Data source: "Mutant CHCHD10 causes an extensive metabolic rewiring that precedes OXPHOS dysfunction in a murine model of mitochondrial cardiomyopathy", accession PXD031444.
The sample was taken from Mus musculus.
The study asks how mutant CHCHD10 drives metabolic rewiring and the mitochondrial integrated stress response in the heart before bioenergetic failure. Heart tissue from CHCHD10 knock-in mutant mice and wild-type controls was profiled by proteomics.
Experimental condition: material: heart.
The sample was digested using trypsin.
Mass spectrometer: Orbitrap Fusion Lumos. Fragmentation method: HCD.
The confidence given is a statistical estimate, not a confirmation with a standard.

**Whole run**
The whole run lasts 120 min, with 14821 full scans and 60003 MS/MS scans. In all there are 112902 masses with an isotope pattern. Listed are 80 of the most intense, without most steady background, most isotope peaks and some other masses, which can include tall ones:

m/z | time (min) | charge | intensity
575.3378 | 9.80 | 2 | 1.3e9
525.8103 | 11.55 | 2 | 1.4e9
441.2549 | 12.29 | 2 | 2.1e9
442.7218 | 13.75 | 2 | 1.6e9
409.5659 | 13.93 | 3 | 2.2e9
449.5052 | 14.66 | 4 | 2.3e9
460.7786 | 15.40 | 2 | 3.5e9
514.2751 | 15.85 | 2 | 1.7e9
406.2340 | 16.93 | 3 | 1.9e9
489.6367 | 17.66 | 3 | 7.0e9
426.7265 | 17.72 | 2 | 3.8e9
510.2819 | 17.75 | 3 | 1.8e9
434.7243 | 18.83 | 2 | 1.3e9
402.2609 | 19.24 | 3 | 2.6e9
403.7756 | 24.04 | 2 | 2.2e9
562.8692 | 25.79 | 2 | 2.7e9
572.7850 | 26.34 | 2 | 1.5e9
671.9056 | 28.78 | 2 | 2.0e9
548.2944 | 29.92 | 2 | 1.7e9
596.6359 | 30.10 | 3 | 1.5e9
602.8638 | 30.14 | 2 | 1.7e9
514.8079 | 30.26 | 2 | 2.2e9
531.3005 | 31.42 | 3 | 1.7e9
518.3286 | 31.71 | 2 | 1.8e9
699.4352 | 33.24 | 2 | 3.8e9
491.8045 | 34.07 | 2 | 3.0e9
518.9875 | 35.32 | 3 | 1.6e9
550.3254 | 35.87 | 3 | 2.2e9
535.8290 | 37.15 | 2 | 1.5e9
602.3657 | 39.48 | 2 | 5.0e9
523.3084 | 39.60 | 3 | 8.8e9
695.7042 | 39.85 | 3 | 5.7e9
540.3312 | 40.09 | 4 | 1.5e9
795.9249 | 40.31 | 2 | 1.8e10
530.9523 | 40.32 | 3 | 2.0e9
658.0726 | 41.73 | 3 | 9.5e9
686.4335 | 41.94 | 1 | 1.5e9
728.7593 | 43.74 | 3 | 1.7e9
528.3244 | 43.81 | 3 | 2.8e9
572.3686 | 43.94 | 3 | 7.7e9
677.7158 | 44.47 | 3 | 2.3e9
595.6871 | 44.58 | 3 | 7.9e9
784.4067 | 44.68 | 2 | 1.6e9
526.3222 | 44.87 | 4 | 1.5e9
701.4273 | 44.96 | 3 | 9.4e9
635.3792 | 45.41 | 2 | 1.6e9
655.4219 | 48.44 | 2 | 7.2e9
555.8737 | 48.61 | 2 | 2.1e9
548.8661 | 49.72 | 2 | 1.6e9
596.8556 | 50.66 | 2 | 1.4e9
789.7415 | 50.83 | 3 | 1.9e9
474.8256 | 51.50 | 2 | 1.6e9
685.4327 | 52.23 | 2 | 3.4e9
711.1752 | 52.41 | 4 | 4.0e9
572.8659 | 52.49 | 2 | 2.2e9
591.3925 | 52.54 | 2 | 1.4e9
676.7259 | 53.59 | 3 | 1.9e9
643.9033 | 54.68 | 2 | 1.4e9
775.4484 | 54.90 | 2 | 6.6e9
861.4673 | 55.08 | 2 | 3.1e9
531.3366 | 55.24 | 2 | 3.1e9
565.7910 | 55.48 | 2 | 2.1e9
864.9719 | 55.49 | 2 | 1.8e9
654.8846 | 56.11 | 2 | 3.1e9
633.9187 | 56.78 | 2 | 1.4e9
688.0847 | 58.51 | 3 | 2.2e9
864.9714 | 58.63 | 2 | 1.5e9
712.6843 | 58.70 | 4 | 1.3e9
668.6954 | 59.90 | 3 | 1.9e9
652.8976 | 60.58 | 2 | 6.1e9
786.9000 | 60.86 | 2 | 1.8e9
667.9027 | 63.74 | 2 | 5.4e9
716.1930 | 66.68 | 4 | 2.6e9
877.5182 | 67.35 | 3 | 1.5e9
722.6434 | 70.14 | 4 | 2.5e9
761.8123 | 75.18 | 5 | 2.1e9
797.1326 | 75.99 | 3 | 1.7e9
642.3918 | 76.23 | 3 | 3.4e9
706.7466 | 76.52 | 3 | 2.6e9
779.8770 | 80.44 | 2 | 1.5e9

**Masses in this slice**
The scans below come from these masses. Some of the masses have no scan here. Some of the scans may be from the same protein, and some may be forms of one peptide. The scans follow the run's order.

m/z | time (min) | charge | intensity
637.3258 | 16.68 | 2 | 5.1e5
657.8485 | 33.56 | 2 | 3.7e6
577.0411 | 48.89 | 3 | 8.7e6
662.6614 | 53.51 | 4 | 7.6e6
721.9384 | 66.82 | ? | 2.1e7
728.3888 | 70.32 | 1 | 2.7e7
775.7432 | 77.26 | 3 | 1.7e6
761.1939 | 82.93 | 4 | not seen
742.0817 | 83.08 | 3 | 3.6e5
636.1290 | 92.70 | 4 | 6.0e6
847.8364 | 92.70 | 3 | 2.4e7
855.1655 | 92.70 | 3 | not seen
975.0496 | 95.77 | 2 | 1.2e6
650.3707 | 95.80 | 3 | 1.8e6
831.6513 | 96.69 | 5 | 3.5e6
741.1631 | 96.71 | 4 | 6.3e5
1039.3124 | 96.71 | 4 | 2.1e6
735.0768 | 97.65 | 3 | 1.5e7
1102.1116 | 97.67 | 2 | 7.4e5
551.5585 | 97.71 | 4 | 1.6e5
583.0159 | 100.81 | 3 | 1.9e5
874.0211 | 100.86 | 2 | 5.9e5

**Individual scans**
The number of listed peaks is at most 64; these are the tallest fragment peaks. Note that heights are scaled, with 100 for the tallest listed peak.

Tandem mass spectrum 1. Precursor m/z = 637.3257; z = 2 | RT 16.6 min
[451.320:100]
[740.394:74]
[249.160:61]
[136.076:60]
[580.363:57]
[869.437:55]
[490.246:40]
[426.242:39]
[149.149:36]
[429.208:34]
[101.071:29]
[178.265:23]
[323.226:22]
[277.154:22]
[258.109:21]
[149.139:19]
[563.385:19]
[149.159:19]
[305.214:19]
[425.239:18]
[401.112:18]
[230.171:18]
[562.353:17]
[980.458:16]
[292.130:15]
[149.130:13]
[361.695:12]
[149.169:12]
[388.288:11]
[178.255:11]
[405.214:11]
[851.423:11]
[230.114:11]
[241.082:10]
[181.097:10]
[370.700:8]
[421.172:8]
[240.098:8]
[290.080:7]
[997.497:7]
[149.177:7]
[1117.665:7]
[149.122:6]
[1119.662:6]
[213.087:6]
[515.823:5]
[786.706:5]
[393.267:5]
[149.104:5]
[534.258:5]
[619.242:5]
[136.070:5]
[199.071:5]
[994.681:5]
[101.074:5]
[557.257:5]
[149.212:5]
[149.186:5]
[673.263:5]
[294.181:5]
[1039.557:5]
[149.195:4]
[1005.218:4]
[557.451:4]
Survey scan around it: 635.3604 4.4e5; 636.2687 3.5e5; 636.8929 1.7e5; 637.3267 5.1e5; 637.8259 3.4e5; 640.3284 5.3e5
Call: LYQEC(+57.02)EK(+304.21)
P(correct): 98%
Source protein: Heat shock 70 kDa protein 4L (Hspa4l, P48722)
Labelled peaks: 101.07: immonium Q, 136.08: immonium Y, 230.11: QE-CO internal, 240.10: QE-H2O internal, 249.16: a2, 258.11: QE internal, 277.15: b2, 290.08: EC(+57.02) internal, 292.13: YQ internal, 305.21: tag ion, 405.21: b3, 421.17: YQE internal, 451.32: y1, 490.25: y5-H2O^2+, 534.26: b4, 562.35: y2-H2O, 580.36: y2, 740.39: y3, 851.42: y4-H2O, 869.44: y4, 997.50: y5

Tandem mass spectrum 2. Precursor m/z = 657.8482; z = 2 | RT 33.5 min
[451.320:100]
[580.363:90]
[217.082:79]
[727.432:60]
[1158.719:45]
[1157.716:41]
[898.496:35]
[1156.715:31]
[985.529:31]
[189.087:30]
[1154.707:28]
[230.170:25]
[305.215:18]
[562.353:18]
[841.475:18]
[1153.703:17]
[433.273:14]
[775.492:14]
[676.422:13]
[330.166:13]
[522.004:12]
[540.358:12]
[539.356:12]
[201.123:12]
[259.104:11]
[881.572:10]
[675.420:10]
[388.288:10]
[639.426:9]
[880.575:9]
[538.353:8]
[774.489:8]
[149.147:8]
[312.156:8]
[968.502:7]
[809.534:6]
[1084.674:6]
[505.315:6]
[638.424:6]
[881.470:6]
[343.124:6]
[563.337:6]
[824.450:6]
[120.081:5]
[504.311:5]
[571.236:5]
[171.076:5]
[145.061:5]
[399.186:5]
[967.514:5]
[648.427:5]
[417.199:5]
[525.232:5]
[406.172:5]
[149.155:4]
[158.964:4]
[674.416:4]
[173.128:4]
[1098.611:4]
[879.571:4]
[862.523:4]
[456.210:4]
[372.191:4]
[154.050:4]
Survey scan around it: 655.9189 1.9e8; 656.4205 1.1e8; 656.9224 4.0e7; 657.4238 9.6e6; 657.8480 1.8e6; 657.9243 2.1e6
Call: SELSGNFEK(+304.21)
P(correct): 99%
Source protein: Annexin A11 (Anxa11, P97384)
Labelled peaks: 120.08: immonium F, 145.06: SG internal, 173.13: LS-CO internal, 189.09: a2, 201.12: LS internal, 217.08: b2, 259.10: SGN internal, 305.22: tag ion, 312.16: b3-H2O, 330.17: b3, 372.19: LSGN internal, 399.19: b4-H2O, 406.17: SGNF internal, 417.20: b4, 451.32: y1, 456.21: b5-H2O, 562.35: y2-H2O, 563.34: y2-NH3, 571.24: b6-NH3, 580.36: y2, 727.43: y3, 824.45: y4-NH3, 841.48: y4, 881.47: y5-NH3, 898.50: y5, 967.51: y6-H2O, 968.50: y6-NH3, 985.53: y6, 1098.61: y7

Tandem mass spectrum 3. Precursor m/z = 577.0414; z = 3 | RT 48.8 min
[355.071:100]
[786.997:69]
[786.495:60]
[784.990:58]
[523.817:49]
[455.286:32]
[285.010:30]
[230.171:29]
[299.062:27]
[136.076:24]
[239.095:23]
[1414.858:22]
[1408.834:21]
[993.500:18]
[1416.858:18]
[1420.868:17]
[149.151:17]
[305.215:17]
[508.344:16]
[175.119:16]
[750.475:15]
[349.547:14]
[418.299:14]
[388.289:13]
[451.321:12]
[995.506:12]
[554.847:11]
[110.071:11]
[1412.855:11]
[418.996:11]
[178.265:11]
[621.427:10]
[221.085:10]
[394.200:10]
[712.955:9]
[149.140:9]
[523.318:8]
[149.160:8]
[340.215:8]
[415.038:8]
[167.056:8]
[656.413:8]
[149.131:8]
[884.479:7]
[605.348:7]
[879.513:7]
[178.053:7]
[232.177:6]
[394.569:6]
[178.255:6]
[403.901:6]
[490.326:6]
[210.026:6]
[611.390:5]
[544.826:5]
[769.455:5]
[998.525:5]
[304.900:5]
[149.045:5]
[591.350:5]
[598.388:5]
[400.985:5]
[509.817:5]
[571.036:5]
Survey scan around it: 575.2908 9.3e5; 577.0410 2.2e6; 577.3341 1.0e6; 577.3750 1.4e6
Call: (+304.21)-LK(+304.21)EEIGK(+304.21)
P(correct): 60%
Competing matches: (+304.21)-LK(+304.21)EELGK(+304.21) - 30%
These differ only by I and L, which have the same mass.
Source protein: Core histone macro-H2A.2 (Macroh2a2, Q8CCK0) (or a close relative)
Labelled peaks under the best match: 305.22: tag ion, 418.30: b1, 451.32: y1, 490.33: b3^2+, 508.34: y2, 554.85: b4^2+, 571.04: precursor-H2O^3+, 611.39: b5^2+, 621.43: y3, 656.41: y6^2+, 750.48: y4, 879.51: y5

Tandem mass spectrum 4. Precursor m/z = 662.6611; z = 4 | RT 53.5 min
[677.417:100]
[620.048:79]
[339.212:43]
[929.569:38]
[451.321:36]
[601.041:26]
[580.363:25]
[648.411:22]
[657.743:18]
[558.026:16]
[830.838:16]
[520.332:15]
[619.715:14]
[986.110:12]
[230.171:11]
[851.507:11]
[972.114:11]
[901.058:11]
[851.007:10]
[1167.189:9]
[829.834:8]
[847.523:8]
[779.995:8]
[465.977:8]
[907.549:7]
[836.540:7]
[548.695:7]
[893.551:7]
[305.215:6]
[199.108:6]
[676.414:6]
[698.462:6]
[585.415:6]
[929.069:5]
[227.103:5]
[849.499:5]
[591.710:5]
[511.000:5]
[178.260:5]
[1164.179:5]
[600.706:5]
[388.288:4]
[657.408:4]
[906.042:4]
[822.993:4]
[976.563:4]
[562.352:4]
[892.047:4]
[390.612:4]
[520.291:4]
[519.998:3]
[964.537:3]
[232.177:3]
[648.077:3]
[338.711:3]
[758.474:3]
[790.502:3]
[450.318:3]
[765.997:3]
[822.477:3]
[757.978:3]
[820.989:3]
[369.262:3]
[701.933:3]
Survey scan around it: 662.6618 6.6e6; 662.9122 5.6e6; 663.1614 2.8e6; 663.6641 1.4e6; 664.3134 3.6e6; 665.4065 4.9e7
Call: (+304.21)-K(+304.21)K(+304.21)PEYLEGLPEK(+304.21)
P(correct): 99%
Source protein: Glutathione S-transferase Mu 2 (Gstm2, P15626)
Labelled peaks: 199.11: PE-CO internal, 227.10: PE internal, 305.22: tag ion, 339.21: y3^2+, 369.26: b1^2+, 390.61: b2^3+, 451.32: y1, 465.98: b4^3+, 520.33: b5^3+, 558.03: b6^3+, 562.35: y2-H2O, 580.36: y2, 585.42: b2^2+, 601.04: b7^3+, 620.05: b8^3+, 657.74: b9^3+, 677.42: y3, 698.46: b4^2+, 780.00: b5^2+, 790.50: y4, 836.54: b6^2+, 847.52: y5, 892.05: b7-H2O^2+, 901.06: b7^2+, 929.57: b8^2+, 976.56: y6, 986.11: b9^2+

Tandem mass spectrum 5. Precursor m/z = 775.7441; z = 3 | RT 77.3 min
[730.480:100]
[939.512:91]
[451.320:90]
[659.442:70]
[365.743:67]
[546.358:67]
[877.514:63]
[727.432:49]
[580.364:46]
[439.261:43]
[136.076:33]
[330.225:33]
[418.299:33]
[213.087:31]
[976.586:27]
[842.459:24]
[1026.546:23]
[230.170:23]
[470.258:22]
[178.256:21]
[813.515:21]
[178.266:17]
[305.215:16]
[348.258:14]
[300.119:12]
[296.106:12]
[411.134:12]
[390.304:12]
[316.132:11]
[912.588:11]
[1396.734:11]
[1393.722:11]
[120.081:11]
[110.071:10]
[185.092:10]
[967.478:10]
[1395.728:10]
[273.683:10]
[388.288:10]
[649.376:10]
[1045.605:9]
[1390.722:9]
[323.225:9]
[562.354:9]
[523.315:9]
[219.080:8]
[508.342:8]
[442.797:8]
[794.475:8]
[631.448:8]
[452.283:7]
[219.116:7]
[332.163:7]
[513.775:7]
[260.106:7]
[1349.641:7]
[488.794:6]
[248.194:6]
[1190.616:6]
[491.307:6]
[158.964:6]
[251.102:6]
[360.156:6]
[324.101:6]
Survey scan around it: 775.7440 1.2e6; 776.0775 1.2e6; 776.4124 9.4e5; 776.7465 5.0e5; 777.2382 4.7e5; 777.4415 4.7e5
Call: (+304.21)-IQLAM(+15.99)VC(+57.02)YSPDFEK(+304.21)
P(correct): 99%
Source protein: Glutathione S-transferase Mu 2 (Gstm2, P15626)
Labelled peaks: 120.08: immonium F, 136.08: immonium Y, 185.09: SP internal, 213.09: PD internal, 219.08: AM(+15.99) internal, 251.10: YS internal, 260.11: VC(+57.02) internal, 296.11: C(+57.02)Y-CO internal, 300.12: SPD internal, 305.22: tag ion, 324.10: C(+57.02)Y internal, 332.16: LAM(+15.99) internal, 360.16: PDF internal, 390.30: a1, 411.13: C(+57.02)YS internal, 418.30: b1, 451.32: y1, 470.26: y5^2+, 513.78: y6^2+, 546.36: b2, 562.35: y2-H2O, 580.36: y2, 631.45: a3, 659.44: b3, 727.43: y3, 730.48: b4, 813.52: b5-CH4SO, 842.46: y4, 877.51: b5, 912.59: b6-CH4SO, 939.51: y5, 976.59: b6, 1026.55: y6, 1349.64: y8

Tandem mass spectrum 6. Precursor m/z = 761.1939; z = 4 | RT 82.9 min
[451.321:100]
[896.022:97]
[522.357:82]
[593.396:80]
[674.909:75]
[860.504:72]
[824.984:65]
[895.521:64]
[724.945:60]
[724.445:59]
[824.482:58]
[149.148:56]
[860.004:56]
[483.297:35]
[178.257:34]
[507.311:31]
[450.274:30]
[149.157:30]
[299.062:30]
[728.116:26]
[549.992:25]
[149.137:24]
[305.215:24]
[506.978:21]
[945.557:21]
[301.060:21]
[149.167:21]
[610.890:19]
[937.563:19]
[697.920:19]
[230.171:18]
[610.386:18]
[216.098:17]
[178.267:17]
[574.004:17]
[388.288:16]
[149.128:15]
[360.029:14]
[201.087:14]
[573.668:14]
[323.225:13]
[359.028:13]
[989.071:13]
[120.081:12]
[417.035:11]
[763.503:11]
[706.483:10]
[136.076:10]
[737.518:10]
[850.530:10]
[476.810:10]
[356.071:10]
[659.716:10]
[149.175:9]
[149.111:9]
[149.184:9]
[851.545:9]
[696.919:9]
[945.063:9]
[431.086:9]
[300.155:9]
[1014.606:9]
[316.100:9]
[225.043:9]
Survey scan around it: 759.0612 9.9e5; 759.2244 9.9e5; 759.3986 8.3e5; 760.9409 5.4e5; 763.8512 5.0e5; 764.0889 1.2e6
Call: (+304.21)-K(+304.21)SQGPLEVAEAAVSQSSGLAAK(+304.21) isolated at M+1
P(correct): 99%
Source protein: Core histone macro-H2A.2 (Macroh2a2, Q8CCK0)
Labelled peaks: 300.16: EVA internal, 305.22: tag ion, 451.32: y1, 476.81: b3^2+, 522.36: y2, 593.40: y3, 610.39: b6^2+, 610.89: b6^2+ isotope, 674.91: b7^2+, 706.48: y4, 724.45: b8^2+, 724.95: b8^2+ isotope, 737.52: b1, 763.50: y5, 824.48: b10^2+, 824.98: b10^2+ isotope, 850.53: y6, 860.00: b11^2+, 860.50: b11^2+ isotope, 895.52: b12^2+, 896.02: b12^2+ isotope, 937.56: y7, 945.06: b13^2+, 945.56: b13^2+ isotope

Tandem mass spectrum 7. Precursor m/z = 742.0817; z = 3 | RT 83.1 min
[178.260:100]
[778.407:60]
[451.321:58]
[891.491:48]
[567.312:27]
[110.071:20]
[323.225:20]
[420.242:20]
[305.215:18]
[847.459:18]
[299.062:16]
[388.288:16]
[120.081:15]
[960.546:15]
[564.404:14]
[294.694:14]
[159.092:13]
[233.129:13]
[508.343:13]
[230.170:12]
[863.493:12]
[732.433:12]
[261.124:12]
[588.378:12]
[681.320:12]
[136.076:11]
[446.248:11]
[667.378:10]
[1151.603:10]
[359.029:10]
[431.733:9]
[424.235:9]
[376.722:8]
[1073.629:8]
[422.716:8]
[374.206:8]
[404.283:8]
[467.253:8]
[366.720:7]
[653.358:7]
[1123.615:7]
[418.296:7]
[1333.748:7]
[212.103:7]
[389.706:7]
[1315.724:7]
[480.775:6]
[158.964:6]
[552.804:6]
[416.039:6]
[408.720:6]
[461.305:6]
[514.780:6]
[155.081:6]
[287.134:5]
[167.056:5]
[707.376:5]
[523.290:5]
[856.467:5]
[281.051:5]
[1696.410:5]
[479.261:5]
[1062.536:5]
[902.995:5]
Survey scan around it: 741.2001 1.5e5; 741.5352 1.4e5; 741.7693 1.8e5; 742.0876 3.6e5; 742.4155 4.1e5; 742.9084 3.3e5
Call: (+304.21)-DFPNLPYLIDGSHK(+304.21)
P(correct): 99%
Source protein: Glutathione S-transferase Mu 2 (Gstm2, P15626) (or a close relative)
Labelled peaks: 110.07: immonium H, 120.08: immonium F, 136.08: immonium Y, 212.10: PN internal, 233.13: PY-CO internal, 261.12: PY internal, 294.69: y2^2+, 305.22: tag ion, 366.72: y4^2+, 374.21: LPY internal, 420.24: b1, 424.24: y5^2+, 451.32: y1, 480.78: y6^2+, 567.31: b2, 588.38: y2, 667.38: y9^2+, 732.43: y4, 778.41: b4, 847.46: y5, 863.49: a5, 891.49: b5, 903.00: y13^2+, 960.55: y6, 1073.63: y7, 1123.62: a7, 1151.60: b7, 1315.72: y9-H2O, 1333.75: y9

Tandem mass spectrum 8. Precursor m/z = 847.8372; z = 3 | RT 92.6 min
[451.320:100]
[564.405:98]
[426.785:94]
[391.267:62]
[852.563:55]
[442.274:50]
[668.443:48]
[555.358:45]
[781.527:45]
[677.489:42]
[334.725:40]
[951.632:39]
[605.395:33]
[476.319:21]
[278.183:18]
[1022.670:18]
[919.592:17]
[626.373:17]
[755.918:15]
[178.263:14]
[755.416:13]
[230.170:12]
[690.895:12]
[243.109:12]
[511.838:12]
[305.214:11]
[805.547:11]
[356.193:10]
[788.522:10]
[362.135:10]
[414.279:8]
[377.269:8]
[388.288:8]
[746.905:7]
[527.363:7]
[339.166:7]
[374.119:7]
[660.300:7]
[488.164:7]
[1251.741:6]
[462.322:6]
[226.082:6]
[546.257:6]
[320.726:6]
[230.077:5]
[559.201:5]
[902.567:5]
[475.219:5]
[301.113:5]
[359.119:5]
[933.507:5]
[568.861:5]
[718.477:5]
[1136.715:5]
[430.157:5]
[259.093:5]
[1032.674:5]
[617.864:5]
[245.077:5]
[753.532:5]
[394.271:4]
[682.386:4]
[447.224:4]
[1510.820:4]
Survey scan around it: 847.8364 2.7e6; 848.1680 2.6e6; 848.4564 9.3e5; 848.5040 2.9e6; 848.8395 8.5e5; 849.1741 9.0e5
Call: (+304.21)-HILLAVANDEELNQLLK(+304.21)
P(correct): 99%
Source protein: Core histone macro-H2A.2 (Macroh2a2, Q8CCK0) (or a close relative)
Labelled peaks: 230.08: ND internal, 243.11: NQ internal, 245.08: DE internal, 259.09: EE internal, 278.18: b2^2+, 301.11: AND internal, 305.21: tag ion, 334.73: b3^2+, 356.19: LNQ internal, 359.12: NDE internal, 374.12: DEE internal, 391.27: b4^2+, 414.28: a1, 426.79: b5^2+, 430.16: ANDE internal, 442.27: b1, 451.32: y1, 476.32: b6^2+, 488.16: NDEE internal, 511.84: b7^2+, 527.36: a2, 555.36: b2, 564.41: y2, 568.86: b8^2+, 617.86: b9-NH3^2+, 626.37: b9^2+, 668.44: b3, 677.49: y3, 682.39: b10-NH3^2+, 690.90: b10^2+, 746.91: b11-NH3^2+, 753.53: a4, 755.42: b11^2+, 755.92: b11^2+ isotope, 781.53: b4, 788.52: y4-NH3, 805.55: y4, 852.56: b5, 902.57: y5-NH3, 919.59: y5, 951.63: b6, 1022.67: b7, 1032.67: y6, 1136.72: b8, 1251.74: b9

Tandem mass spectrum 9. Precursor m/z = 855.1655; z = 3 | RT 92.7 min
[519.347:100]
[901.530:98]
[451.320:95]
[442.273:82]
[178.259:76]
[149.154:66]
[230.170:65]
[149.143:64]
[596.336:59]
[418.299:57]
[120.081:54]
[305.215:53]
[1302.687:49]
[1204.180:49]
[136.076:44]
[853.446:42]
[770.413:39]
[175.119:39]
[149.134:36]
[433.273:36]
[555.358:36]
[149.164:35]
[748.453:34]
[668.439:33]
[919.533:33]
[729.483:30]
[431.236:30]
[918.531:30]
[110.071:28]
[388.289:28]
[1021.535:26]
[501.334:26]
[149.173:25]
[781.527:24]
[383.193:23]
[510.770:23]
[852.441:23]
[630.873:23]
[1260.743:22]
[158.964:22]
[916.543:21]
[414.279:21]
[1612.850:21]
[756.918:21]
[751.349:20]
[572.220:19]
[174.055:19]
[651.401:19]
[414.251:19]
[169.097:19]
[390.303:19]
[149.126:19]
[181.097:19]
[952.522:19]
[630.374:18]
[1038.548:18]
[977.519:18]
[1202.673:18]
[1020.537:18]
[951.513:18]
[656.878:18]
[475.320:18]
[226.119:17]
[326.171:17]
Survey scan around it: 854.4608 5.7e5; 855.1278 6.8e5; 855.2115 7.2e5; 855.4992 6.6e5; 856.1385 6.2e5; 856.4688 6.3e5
Call: (+304.21)-HILLAVANDEELNQLLK(+304.21) with a sodium ion in place of a proton (+21.982 Da) (unlocalised)
P(correct): 20%
Competing matches: (+304.21)-AGYIPIDEDRLHK(+304.21)TGLR isolated at M+1 - 5%
Different peptides fit this precursor.
Source protein: Core histone macro-H2A.2 (Macroh2a2, Q8CCK0) (or a close relative), if the peptide is right
Labelled peaks under the best match: 110.07: immonium H, 305.22: tag ion, 414.28: a1, 442.27: b1, 451.32: y1, 555.36: b2, 668.44: b3, 781.53: b4, 1612.85: y11

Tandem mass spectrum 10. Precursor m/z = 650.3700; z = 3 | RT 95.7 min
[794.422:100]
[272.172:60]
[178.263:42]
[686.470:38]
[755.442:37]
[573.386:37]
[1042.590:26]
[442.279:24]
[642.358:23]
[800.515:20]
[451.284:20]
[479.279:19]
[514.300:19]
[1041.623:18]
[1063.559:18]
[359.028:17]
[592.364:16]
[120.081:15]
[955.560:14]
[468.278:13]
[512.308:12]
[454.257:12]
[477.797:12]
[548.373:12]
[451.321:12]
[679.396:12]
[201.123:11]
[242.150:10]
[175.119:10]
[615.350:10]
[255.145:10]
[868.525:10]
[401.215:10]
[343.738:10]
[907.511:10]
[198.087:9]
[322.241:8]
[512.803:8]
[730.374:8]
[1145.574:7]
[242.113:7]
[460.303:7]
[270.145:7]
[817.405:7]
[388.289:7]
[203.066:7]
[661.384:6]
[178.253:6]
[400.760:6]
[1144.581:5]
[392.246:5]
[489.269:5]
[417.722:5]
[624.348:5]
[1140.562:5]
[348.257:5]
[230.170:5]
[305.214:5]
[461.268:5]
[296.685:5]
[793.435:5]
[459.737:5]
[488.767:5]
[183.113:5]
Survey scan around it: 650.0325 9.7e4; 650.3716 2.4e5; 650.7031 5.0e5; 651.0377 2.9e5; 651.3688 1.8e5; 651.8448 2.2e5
Call: (+304.21)-SSLSDISSLLQIEPR
P(correct): 99%
Source protein: Mitochondrial import receptor subunit TOM34 (Tomm34, Q9CYG7)
Labelled peaks: 175.12: y1, 183.11: SL-H2O internal, 201.12: SL internal, 203.07: SD internal, 242.15: LQ internal, 255.15: y2-NH3, 272.17: y2, 305.21: tag ion, 392.25: b1, 401.22: y3, 451.28: a2, 461.27: b2-H2O, 479.28: b2, 514.30: y4, 592.36: b3, 624.35: y5-H2O, 642.36: y5, 661.38: b4-H2O, 679.40: b4, 755.44: y6, 794.42: b5, 868.53: y7, 907.51: b6, 955.56: y8, 1042.59: y9, 1063.56: b8-H2O

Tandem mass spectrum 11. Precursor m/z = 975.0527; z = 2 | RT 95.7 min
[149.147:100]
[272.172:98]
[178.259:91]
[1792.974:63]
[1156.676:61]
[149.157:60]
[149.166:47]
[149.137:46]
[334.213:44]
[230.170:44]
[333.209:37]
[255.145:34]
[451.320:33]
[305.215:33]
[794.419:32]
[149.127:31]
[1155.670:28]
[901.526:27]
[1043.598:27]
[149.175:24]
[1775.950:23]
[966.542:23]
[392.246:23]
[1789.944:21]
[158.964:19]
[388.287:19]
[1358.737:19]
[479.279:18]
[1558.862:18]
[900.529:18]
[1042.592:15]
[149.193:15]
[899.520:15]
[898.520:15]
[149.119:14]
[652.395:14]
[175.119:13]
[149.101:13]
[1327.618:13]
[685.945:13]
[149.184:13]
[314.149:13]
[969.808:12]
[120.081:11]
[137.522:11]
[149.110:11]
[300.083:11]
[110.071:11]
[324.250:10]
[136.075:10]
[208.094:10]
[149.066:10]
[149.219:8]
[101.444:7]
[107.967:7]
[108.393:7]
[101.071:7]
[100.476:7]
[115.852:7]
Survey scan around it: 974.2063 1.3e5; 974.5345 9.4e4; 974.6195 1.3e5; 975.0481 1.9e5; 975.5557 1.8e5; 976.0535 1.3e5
The same neutral mass as scan 10, at another charge and at about the same time. Recurring here: that scan's b1, b2, b5, y1, y2 and y9.
Call: (+304.21)-SSLSDISSLLQIEPR
P(correct): 90%
Source protein: Mitochondrial import receptor subunit TOM34 (Tomm34, Q9CYG7)
Labelled peaks: 101.07: immonium Q, 175.12: y1, 255.15: y2-NH3, 272.17: y2, 305.22: tag ion, 392.25: b1, 479.28: b2, 794.42: b5, 966.54: precursor-NH3^2+, 1042.59: y9, 1155.67: y10

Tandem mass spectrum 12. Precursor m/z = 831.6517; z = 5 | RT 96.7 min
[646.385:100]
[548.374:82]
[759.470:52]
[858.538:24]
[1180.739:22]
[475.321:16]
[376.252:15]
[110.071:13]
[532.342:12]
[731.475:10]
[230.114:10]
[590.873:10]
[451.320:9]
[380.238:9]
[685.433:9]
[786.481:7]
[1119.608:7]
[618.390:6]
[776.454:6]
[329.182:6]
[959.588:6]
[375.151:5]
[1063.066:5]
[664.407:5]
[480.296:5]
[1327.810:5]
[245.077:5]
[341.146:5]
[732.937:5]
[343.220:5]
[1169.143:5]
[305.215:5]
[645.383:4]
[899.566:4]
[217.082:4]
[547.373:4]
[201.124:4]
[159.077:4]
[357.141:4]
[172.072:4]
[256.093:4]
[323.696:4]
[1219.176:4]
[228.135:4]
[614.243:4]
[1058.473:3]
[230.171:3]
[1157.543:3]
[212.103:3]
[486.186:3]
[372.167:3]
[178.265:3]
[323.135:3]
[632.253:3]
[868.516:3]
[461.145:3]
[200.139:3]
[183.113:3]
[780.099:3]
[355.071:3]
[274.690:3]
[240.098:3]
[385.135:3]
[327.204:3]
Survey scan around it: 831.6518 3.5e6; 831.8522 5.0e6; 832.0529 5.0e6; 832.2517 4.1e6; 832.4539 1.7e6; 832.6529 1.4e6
Call: (+304.21)-AVGNIVTGTDEQTQVVLNC(+57.02)DALSHFPALLTHPK(+304.21)
P(correct): 99%
Source protein: Importin subunit alpha-3 (Kpna4, O35343)
Labelled peaks: 110.07: immonium H, 159.08: TG internal, 172.07: GN internal, 183.11: VT-H2O internal, 200.14: NI-CO internal, 201.12: VT internal, 212.10: QT-H2O internal, 217.08: TD internal, 228.14: NI internal, 230.11: QT internal, 245.08: DE internal, 274.69: y2^2+, 305.22: tag ion, 327.20: NIV internal, 329.18: TQV internal, 343.22: y3^2+, 372.17: SHF internal, 375.15: TGTD internal, 376.25: b1, 451.32: y1, 461.15: NC(+57.02)DA internal, 475.32: b2, 532.34: b3, 548.37: y2, 590.87: y8^2+, 618.39: a4, 646.39: b4, 664.41: y9^2+, 685.43: y3, 731.48: a5, 732.94: y10^2+, 759.47: b5, 776.45: y11^2+, 786.48: y4, 858.54: b6, 868.52: y13^2+, 899.57: y5, 959.59: b7, 1063.07: y16^2+, 1119.61: y17^2+, 1169.14: y18^2+, 1180.74: y8, 1327.81: y9

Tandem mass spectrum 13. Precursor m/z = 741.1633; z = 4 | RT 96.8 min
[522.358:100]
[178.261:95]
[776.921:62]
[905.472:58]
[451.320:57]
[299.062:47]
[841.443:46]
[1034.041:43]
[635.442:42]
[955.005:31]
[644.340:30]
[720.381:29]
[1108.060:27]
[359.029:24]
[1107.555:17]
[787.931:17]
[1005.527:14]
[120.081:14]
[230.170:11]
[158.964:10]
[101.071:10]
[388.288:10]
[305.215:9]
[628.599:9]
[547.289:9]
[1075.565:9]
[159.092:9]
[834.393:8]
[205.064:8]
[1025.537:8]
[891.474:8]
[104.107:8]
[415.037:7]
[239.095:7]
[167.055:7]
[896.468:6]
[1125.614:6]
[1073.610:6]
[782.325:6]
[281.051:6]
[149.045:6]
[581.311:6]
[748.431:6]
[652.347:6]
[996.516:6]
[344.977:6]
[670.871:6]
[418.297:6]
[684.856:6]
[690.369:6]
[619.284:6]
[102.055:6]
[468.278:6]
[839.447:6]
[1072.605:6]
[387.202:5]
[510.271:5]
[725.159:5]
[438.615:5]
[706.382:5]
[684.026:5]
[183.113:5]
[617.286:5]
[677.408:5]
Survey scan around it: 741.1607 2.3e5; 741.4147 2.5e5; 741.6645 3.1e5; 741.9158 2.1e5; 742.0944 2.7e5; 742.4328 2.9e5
Call: (+304.21)-YLEEERPFAIEQVTGM(+15.99)LLAK(+304.21)
P(correct): 99%
Source protein: Heat shock 70 kDa protein 4L (Hspa4l, P48722)
Labelled peaks: 101.07: immonium Q, 102.06: immonium E, 120.08: immonium F, 205.06: GM(+15.99) internal, 305.22: tag ion, 451.32: y1, 468.28: b1, 522.36: y2, 635.44: y3, 684.86: b8^2+, 720.38: b9^2+, 725.16: precursor-CH4SO^4+, 776.92: b10^2+, 839.45: b4, 841.44: b11^2+, 896.47: b12-H2O^2+, 905.47: b12^2+, 955.01: b13^2+, 996.52: b14-H2O^2+, 1005.53: b14^2+, 1034.04: b15^2+, 1107.56: b16^2+, 1108.06: b16^2+ isotope

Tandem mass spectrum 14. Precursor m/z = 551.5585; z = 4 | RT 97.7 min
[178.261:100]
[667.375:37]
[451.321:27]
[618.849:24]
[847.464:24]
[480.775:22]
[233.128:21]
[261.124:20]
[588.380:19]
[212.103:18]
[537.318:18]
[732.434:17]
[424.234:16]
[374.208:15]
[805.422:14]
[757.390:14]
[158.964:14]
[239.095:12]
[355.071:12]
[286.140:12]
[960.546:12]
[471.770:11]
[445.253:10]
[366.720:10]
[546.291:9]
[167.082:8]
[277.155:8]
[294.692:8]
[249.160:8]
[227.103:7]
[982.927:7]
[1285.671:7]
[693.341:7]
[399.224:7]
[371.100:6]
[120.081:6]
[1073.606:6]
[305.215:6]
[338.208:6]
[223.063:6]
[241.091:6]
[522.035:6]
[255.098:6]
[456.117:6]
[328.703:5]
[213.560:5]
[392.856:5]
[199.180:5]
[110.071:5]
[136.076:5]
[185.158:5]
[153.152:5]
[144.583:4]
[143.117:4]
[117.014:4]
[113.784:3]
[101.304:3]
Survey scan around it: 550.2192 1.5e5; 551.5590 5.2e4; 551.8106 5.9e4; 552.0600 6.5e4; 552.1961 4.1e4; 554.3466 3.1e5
Against scan 7, this peptide measures about 21.02 Da lighter. Shared peaks include scan 7's y2^2+, y4, y4^2+, y5, y5^2+, y6, y6^2+ and y9^2+. Moved by the same mass: scan 7's b1 to 399.22 (b4 here), b2 to 546.29 (b5 here), b4 to 757.39 (b7 here).
Call: LGLDFPNLPYLIDGSHK(+304.21)
P(correct): 99%
Source protein: Glutathione S-transferase Mu 2 (Gstm2, P15626) (or a close relative)
Labelled peaks: 110.07: immonium H, 120.08: immonium F, 136.08: immonium Y, 143.12: a2, 212.10: PN internal, 233.13: PY-CO internal, 249.16: YL-CO internal, 261.12: PY internal, 277.16: YL internal, 286.14: GLD internal, 294.69: y2^2+, 305.22: tag ion, 338.21: y3^2+, 366.72: y4^2+, 374.21: LPY internal, 399.22: b4, 424.23: y5^2+, 445.25: y9^3+, 451.32: y1, 471.77: y6-H2O^2+, 480.78: y6^2+, 537.32: y7^2+, 546.29: b5, 588.38: y2, 618.85: y8^2+, 667.38: y9^2+, 732.43: y4, 757.39: b7, 847.46: y5, 960.55: y6

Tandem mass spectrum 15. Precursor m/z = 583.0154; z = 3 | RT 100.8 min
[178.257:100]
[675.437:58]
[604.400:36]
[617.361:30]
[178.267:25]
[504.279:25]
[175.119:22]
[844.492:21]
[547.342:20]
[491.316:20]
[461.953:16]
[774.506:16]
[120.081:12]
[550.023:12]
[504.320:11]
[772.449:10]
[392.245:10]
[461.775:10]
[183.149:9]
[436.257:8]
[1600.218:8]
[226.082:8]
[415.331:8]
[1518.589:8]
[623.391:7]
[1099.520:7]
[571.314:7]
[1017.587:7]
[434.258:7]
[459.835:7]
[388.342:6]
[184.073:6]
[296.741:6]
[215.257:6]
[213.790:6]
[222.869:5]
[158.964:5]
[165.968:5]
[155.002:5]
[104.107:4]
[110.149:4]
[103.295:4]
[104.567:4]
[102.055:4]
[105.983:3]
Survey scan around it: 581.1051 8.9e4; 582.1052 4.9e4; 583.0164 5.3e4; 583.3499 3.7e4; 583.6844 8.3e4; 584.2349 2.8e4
Call: (+304.21)-SVLAVENLLTLDR
P(correct): 99%
Source protein: Kinesin family member 13B (Kif13b, A0A286YCV9)
Labelled peaks: 102.06: immonium E, 175.12: y1, 392.25: b1, 491.32: b2, 504.28: y4, 604.40: b3, 617.36: y5, 675.44: b4, 774.51: b5, 844.49: y7, 1017.59: b7

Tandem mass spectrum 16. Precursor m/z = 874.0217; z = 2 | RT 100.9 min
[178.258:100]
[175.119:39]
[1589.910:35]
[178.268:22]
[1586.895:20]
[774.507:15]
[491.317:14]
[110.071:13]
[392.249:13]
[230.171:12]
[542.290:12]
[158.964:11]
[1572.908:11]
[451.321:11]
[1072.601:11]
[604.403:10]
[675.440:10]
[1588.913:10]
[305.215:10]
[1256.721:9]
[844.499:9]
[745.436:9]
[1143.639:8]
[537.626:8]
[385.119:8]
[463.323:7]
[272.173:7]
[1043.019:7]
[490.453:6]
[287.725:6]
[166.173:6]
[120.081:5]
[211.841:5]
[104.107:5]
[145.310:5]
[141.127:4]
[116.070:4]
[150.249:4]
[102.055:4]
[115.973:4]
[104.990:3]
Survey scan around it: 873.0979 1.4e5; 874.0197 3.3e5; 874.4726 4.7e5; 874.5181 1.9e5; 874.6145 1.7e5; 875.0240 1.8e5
The same neutral mass as scan 15, in a different charge state and at about the same time. The peaks in common include that scan's b1, b2, b3, b4, b5, y1 and y7.
Call: (+304.21)-SVLAVENLLTLDR
P(correct): 99%
Source protein: Kinesin family member 13B (Kif13b, A0A286YCV9)
Labelled peaks: 102.06: immonium E, 175.12: y1, 305.22: tag ion, 392.25: b1, 463.32: a2, 491.32: b2, 604.40: b3, 675.44: b4, 774.51: b5, 844.50: y7, 1072.60: y9, 1143.64: y10, 1256.72: y11, 1572.91: b12

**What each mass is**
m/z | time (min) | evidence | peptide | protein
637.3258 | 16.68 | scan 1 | LYQEC(+57.02)EK(+304.21) | Hspa4l
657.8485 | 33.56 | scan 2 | SELSGNFEK(+304.21) | Anxa11
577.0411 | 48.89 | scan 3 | (+304.21)-LK(+304.21)EEIGK(+304.21) (I or L uncertain) | Macroh2a2 (or a close relative)
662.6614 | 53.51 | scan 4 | (+304.21)-K(+304.21)K(+304.21)PEYLEGLPEK(+304.21) | Gstm2
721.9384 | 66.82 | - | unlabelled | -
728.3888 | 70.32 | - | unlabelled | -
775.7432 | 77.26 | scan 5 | (+304.21)-IQLAM(+15.99)VC(+57.02)YSPDFEK(+304.21) | Gstm2
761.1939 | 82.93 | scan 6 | (+304.21)-K(+304.21)SQGPLEVAEAAVSQSSGLAAK(+304.21) isolated at M+1 | Macroh2a2
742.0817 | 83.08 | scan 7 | (+304.21)-DFPNLPYLIDGSHK(+304.21) | Gstm2 (or a close relative)
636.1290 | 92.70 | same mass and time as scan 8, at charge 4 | (+304.21)-HILLAVANDEELNQLLK(+304.21) | Macroh2a2 (or a close relative)
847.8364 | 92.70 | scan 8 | (+304.21)-HILLAVANDEELNQLLK(+304.21) | Macroh2a2 (or a close relative)
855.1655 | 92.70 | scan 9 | (+304.21)-HILLAVANDEELNQLLK(+304.21) plus a sodium ion in place of a proton (+21.982 Da), site not determined (only a guess) | Macroh2a2 (or a close relative), if the peptide is right
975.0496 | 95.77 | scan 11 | (+304.21)-SSLSDISSLLQIEPR | Tomm34
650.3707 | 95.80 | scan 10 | (+304.21)-SSLSDISSLLQIEPR | Tomm34
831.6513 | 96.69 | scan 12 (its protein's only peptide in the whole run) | (+304.21)-AVGNIVTGTDEQTQVVLNC(+57.02)DALSHFPALLTHPK(+304.21) | Kpna4 (rests on one peptide)
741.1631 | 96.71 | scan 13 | (+304.21)-YLEEERPFAIEQVTGM(+15.99)LLAK(+304.21) | Hspa4l
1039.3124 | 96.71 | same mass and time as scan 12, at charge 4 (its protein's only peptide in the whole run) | (+304.21)-AVGNIVTGTDEQTQVVLNC(+57.02)DALSHFPALLTHPK(+304.21) | Kpna4 (rests on one peptide)
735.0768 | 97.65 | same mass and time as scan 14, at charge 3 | LGLDFPNLPYLIDGSHK(+304.21) | Gstm2 (or a close relative)
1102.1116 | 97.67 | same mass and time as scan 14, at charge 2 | LGLDFPNLPYLIDGSHK(+304.21) | Gstm2 (or a close relative)
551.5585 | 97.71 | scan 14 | LGLDFPNLPYLIDGSHK(+304.21) | Gstm2 (or a close relative)
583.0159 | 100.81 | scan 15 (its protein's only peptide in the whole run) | (+304.21)-SVLAVENLLTLDR | Kif13b (rests on one peptide)
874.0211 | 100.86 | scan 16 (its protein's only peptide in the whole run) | (+304.21)-SVLAVENLLTLDR | Kif13b (rests on one peptide)

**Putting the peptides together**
- Scans 1 and 13: 2 peptides of Heat shock 70 kDa protein 4L (Hspa4l, P48722). These scans cover residues 105-124 and 266-272 of its 838 residues.
- Scans 3, 6 and 8: 3 peptides of Core histone macro-H2A.2 (Macroh2a2, Q8CCK0). These scans cover residues 80-96, 225-231 and 250-271 of its 372 residues. 2 of the peptides could also come from a close relative. Scan 9 may belong here too.
- Scans 4, 5, 7 and 14: 4 peptides of Glutathione S-transferase Mu 2 (Gstm2, P15626). These scans cover residues 53-69 and 109-134 of its 218 residues. 2 of the peptides could also come from a close relative.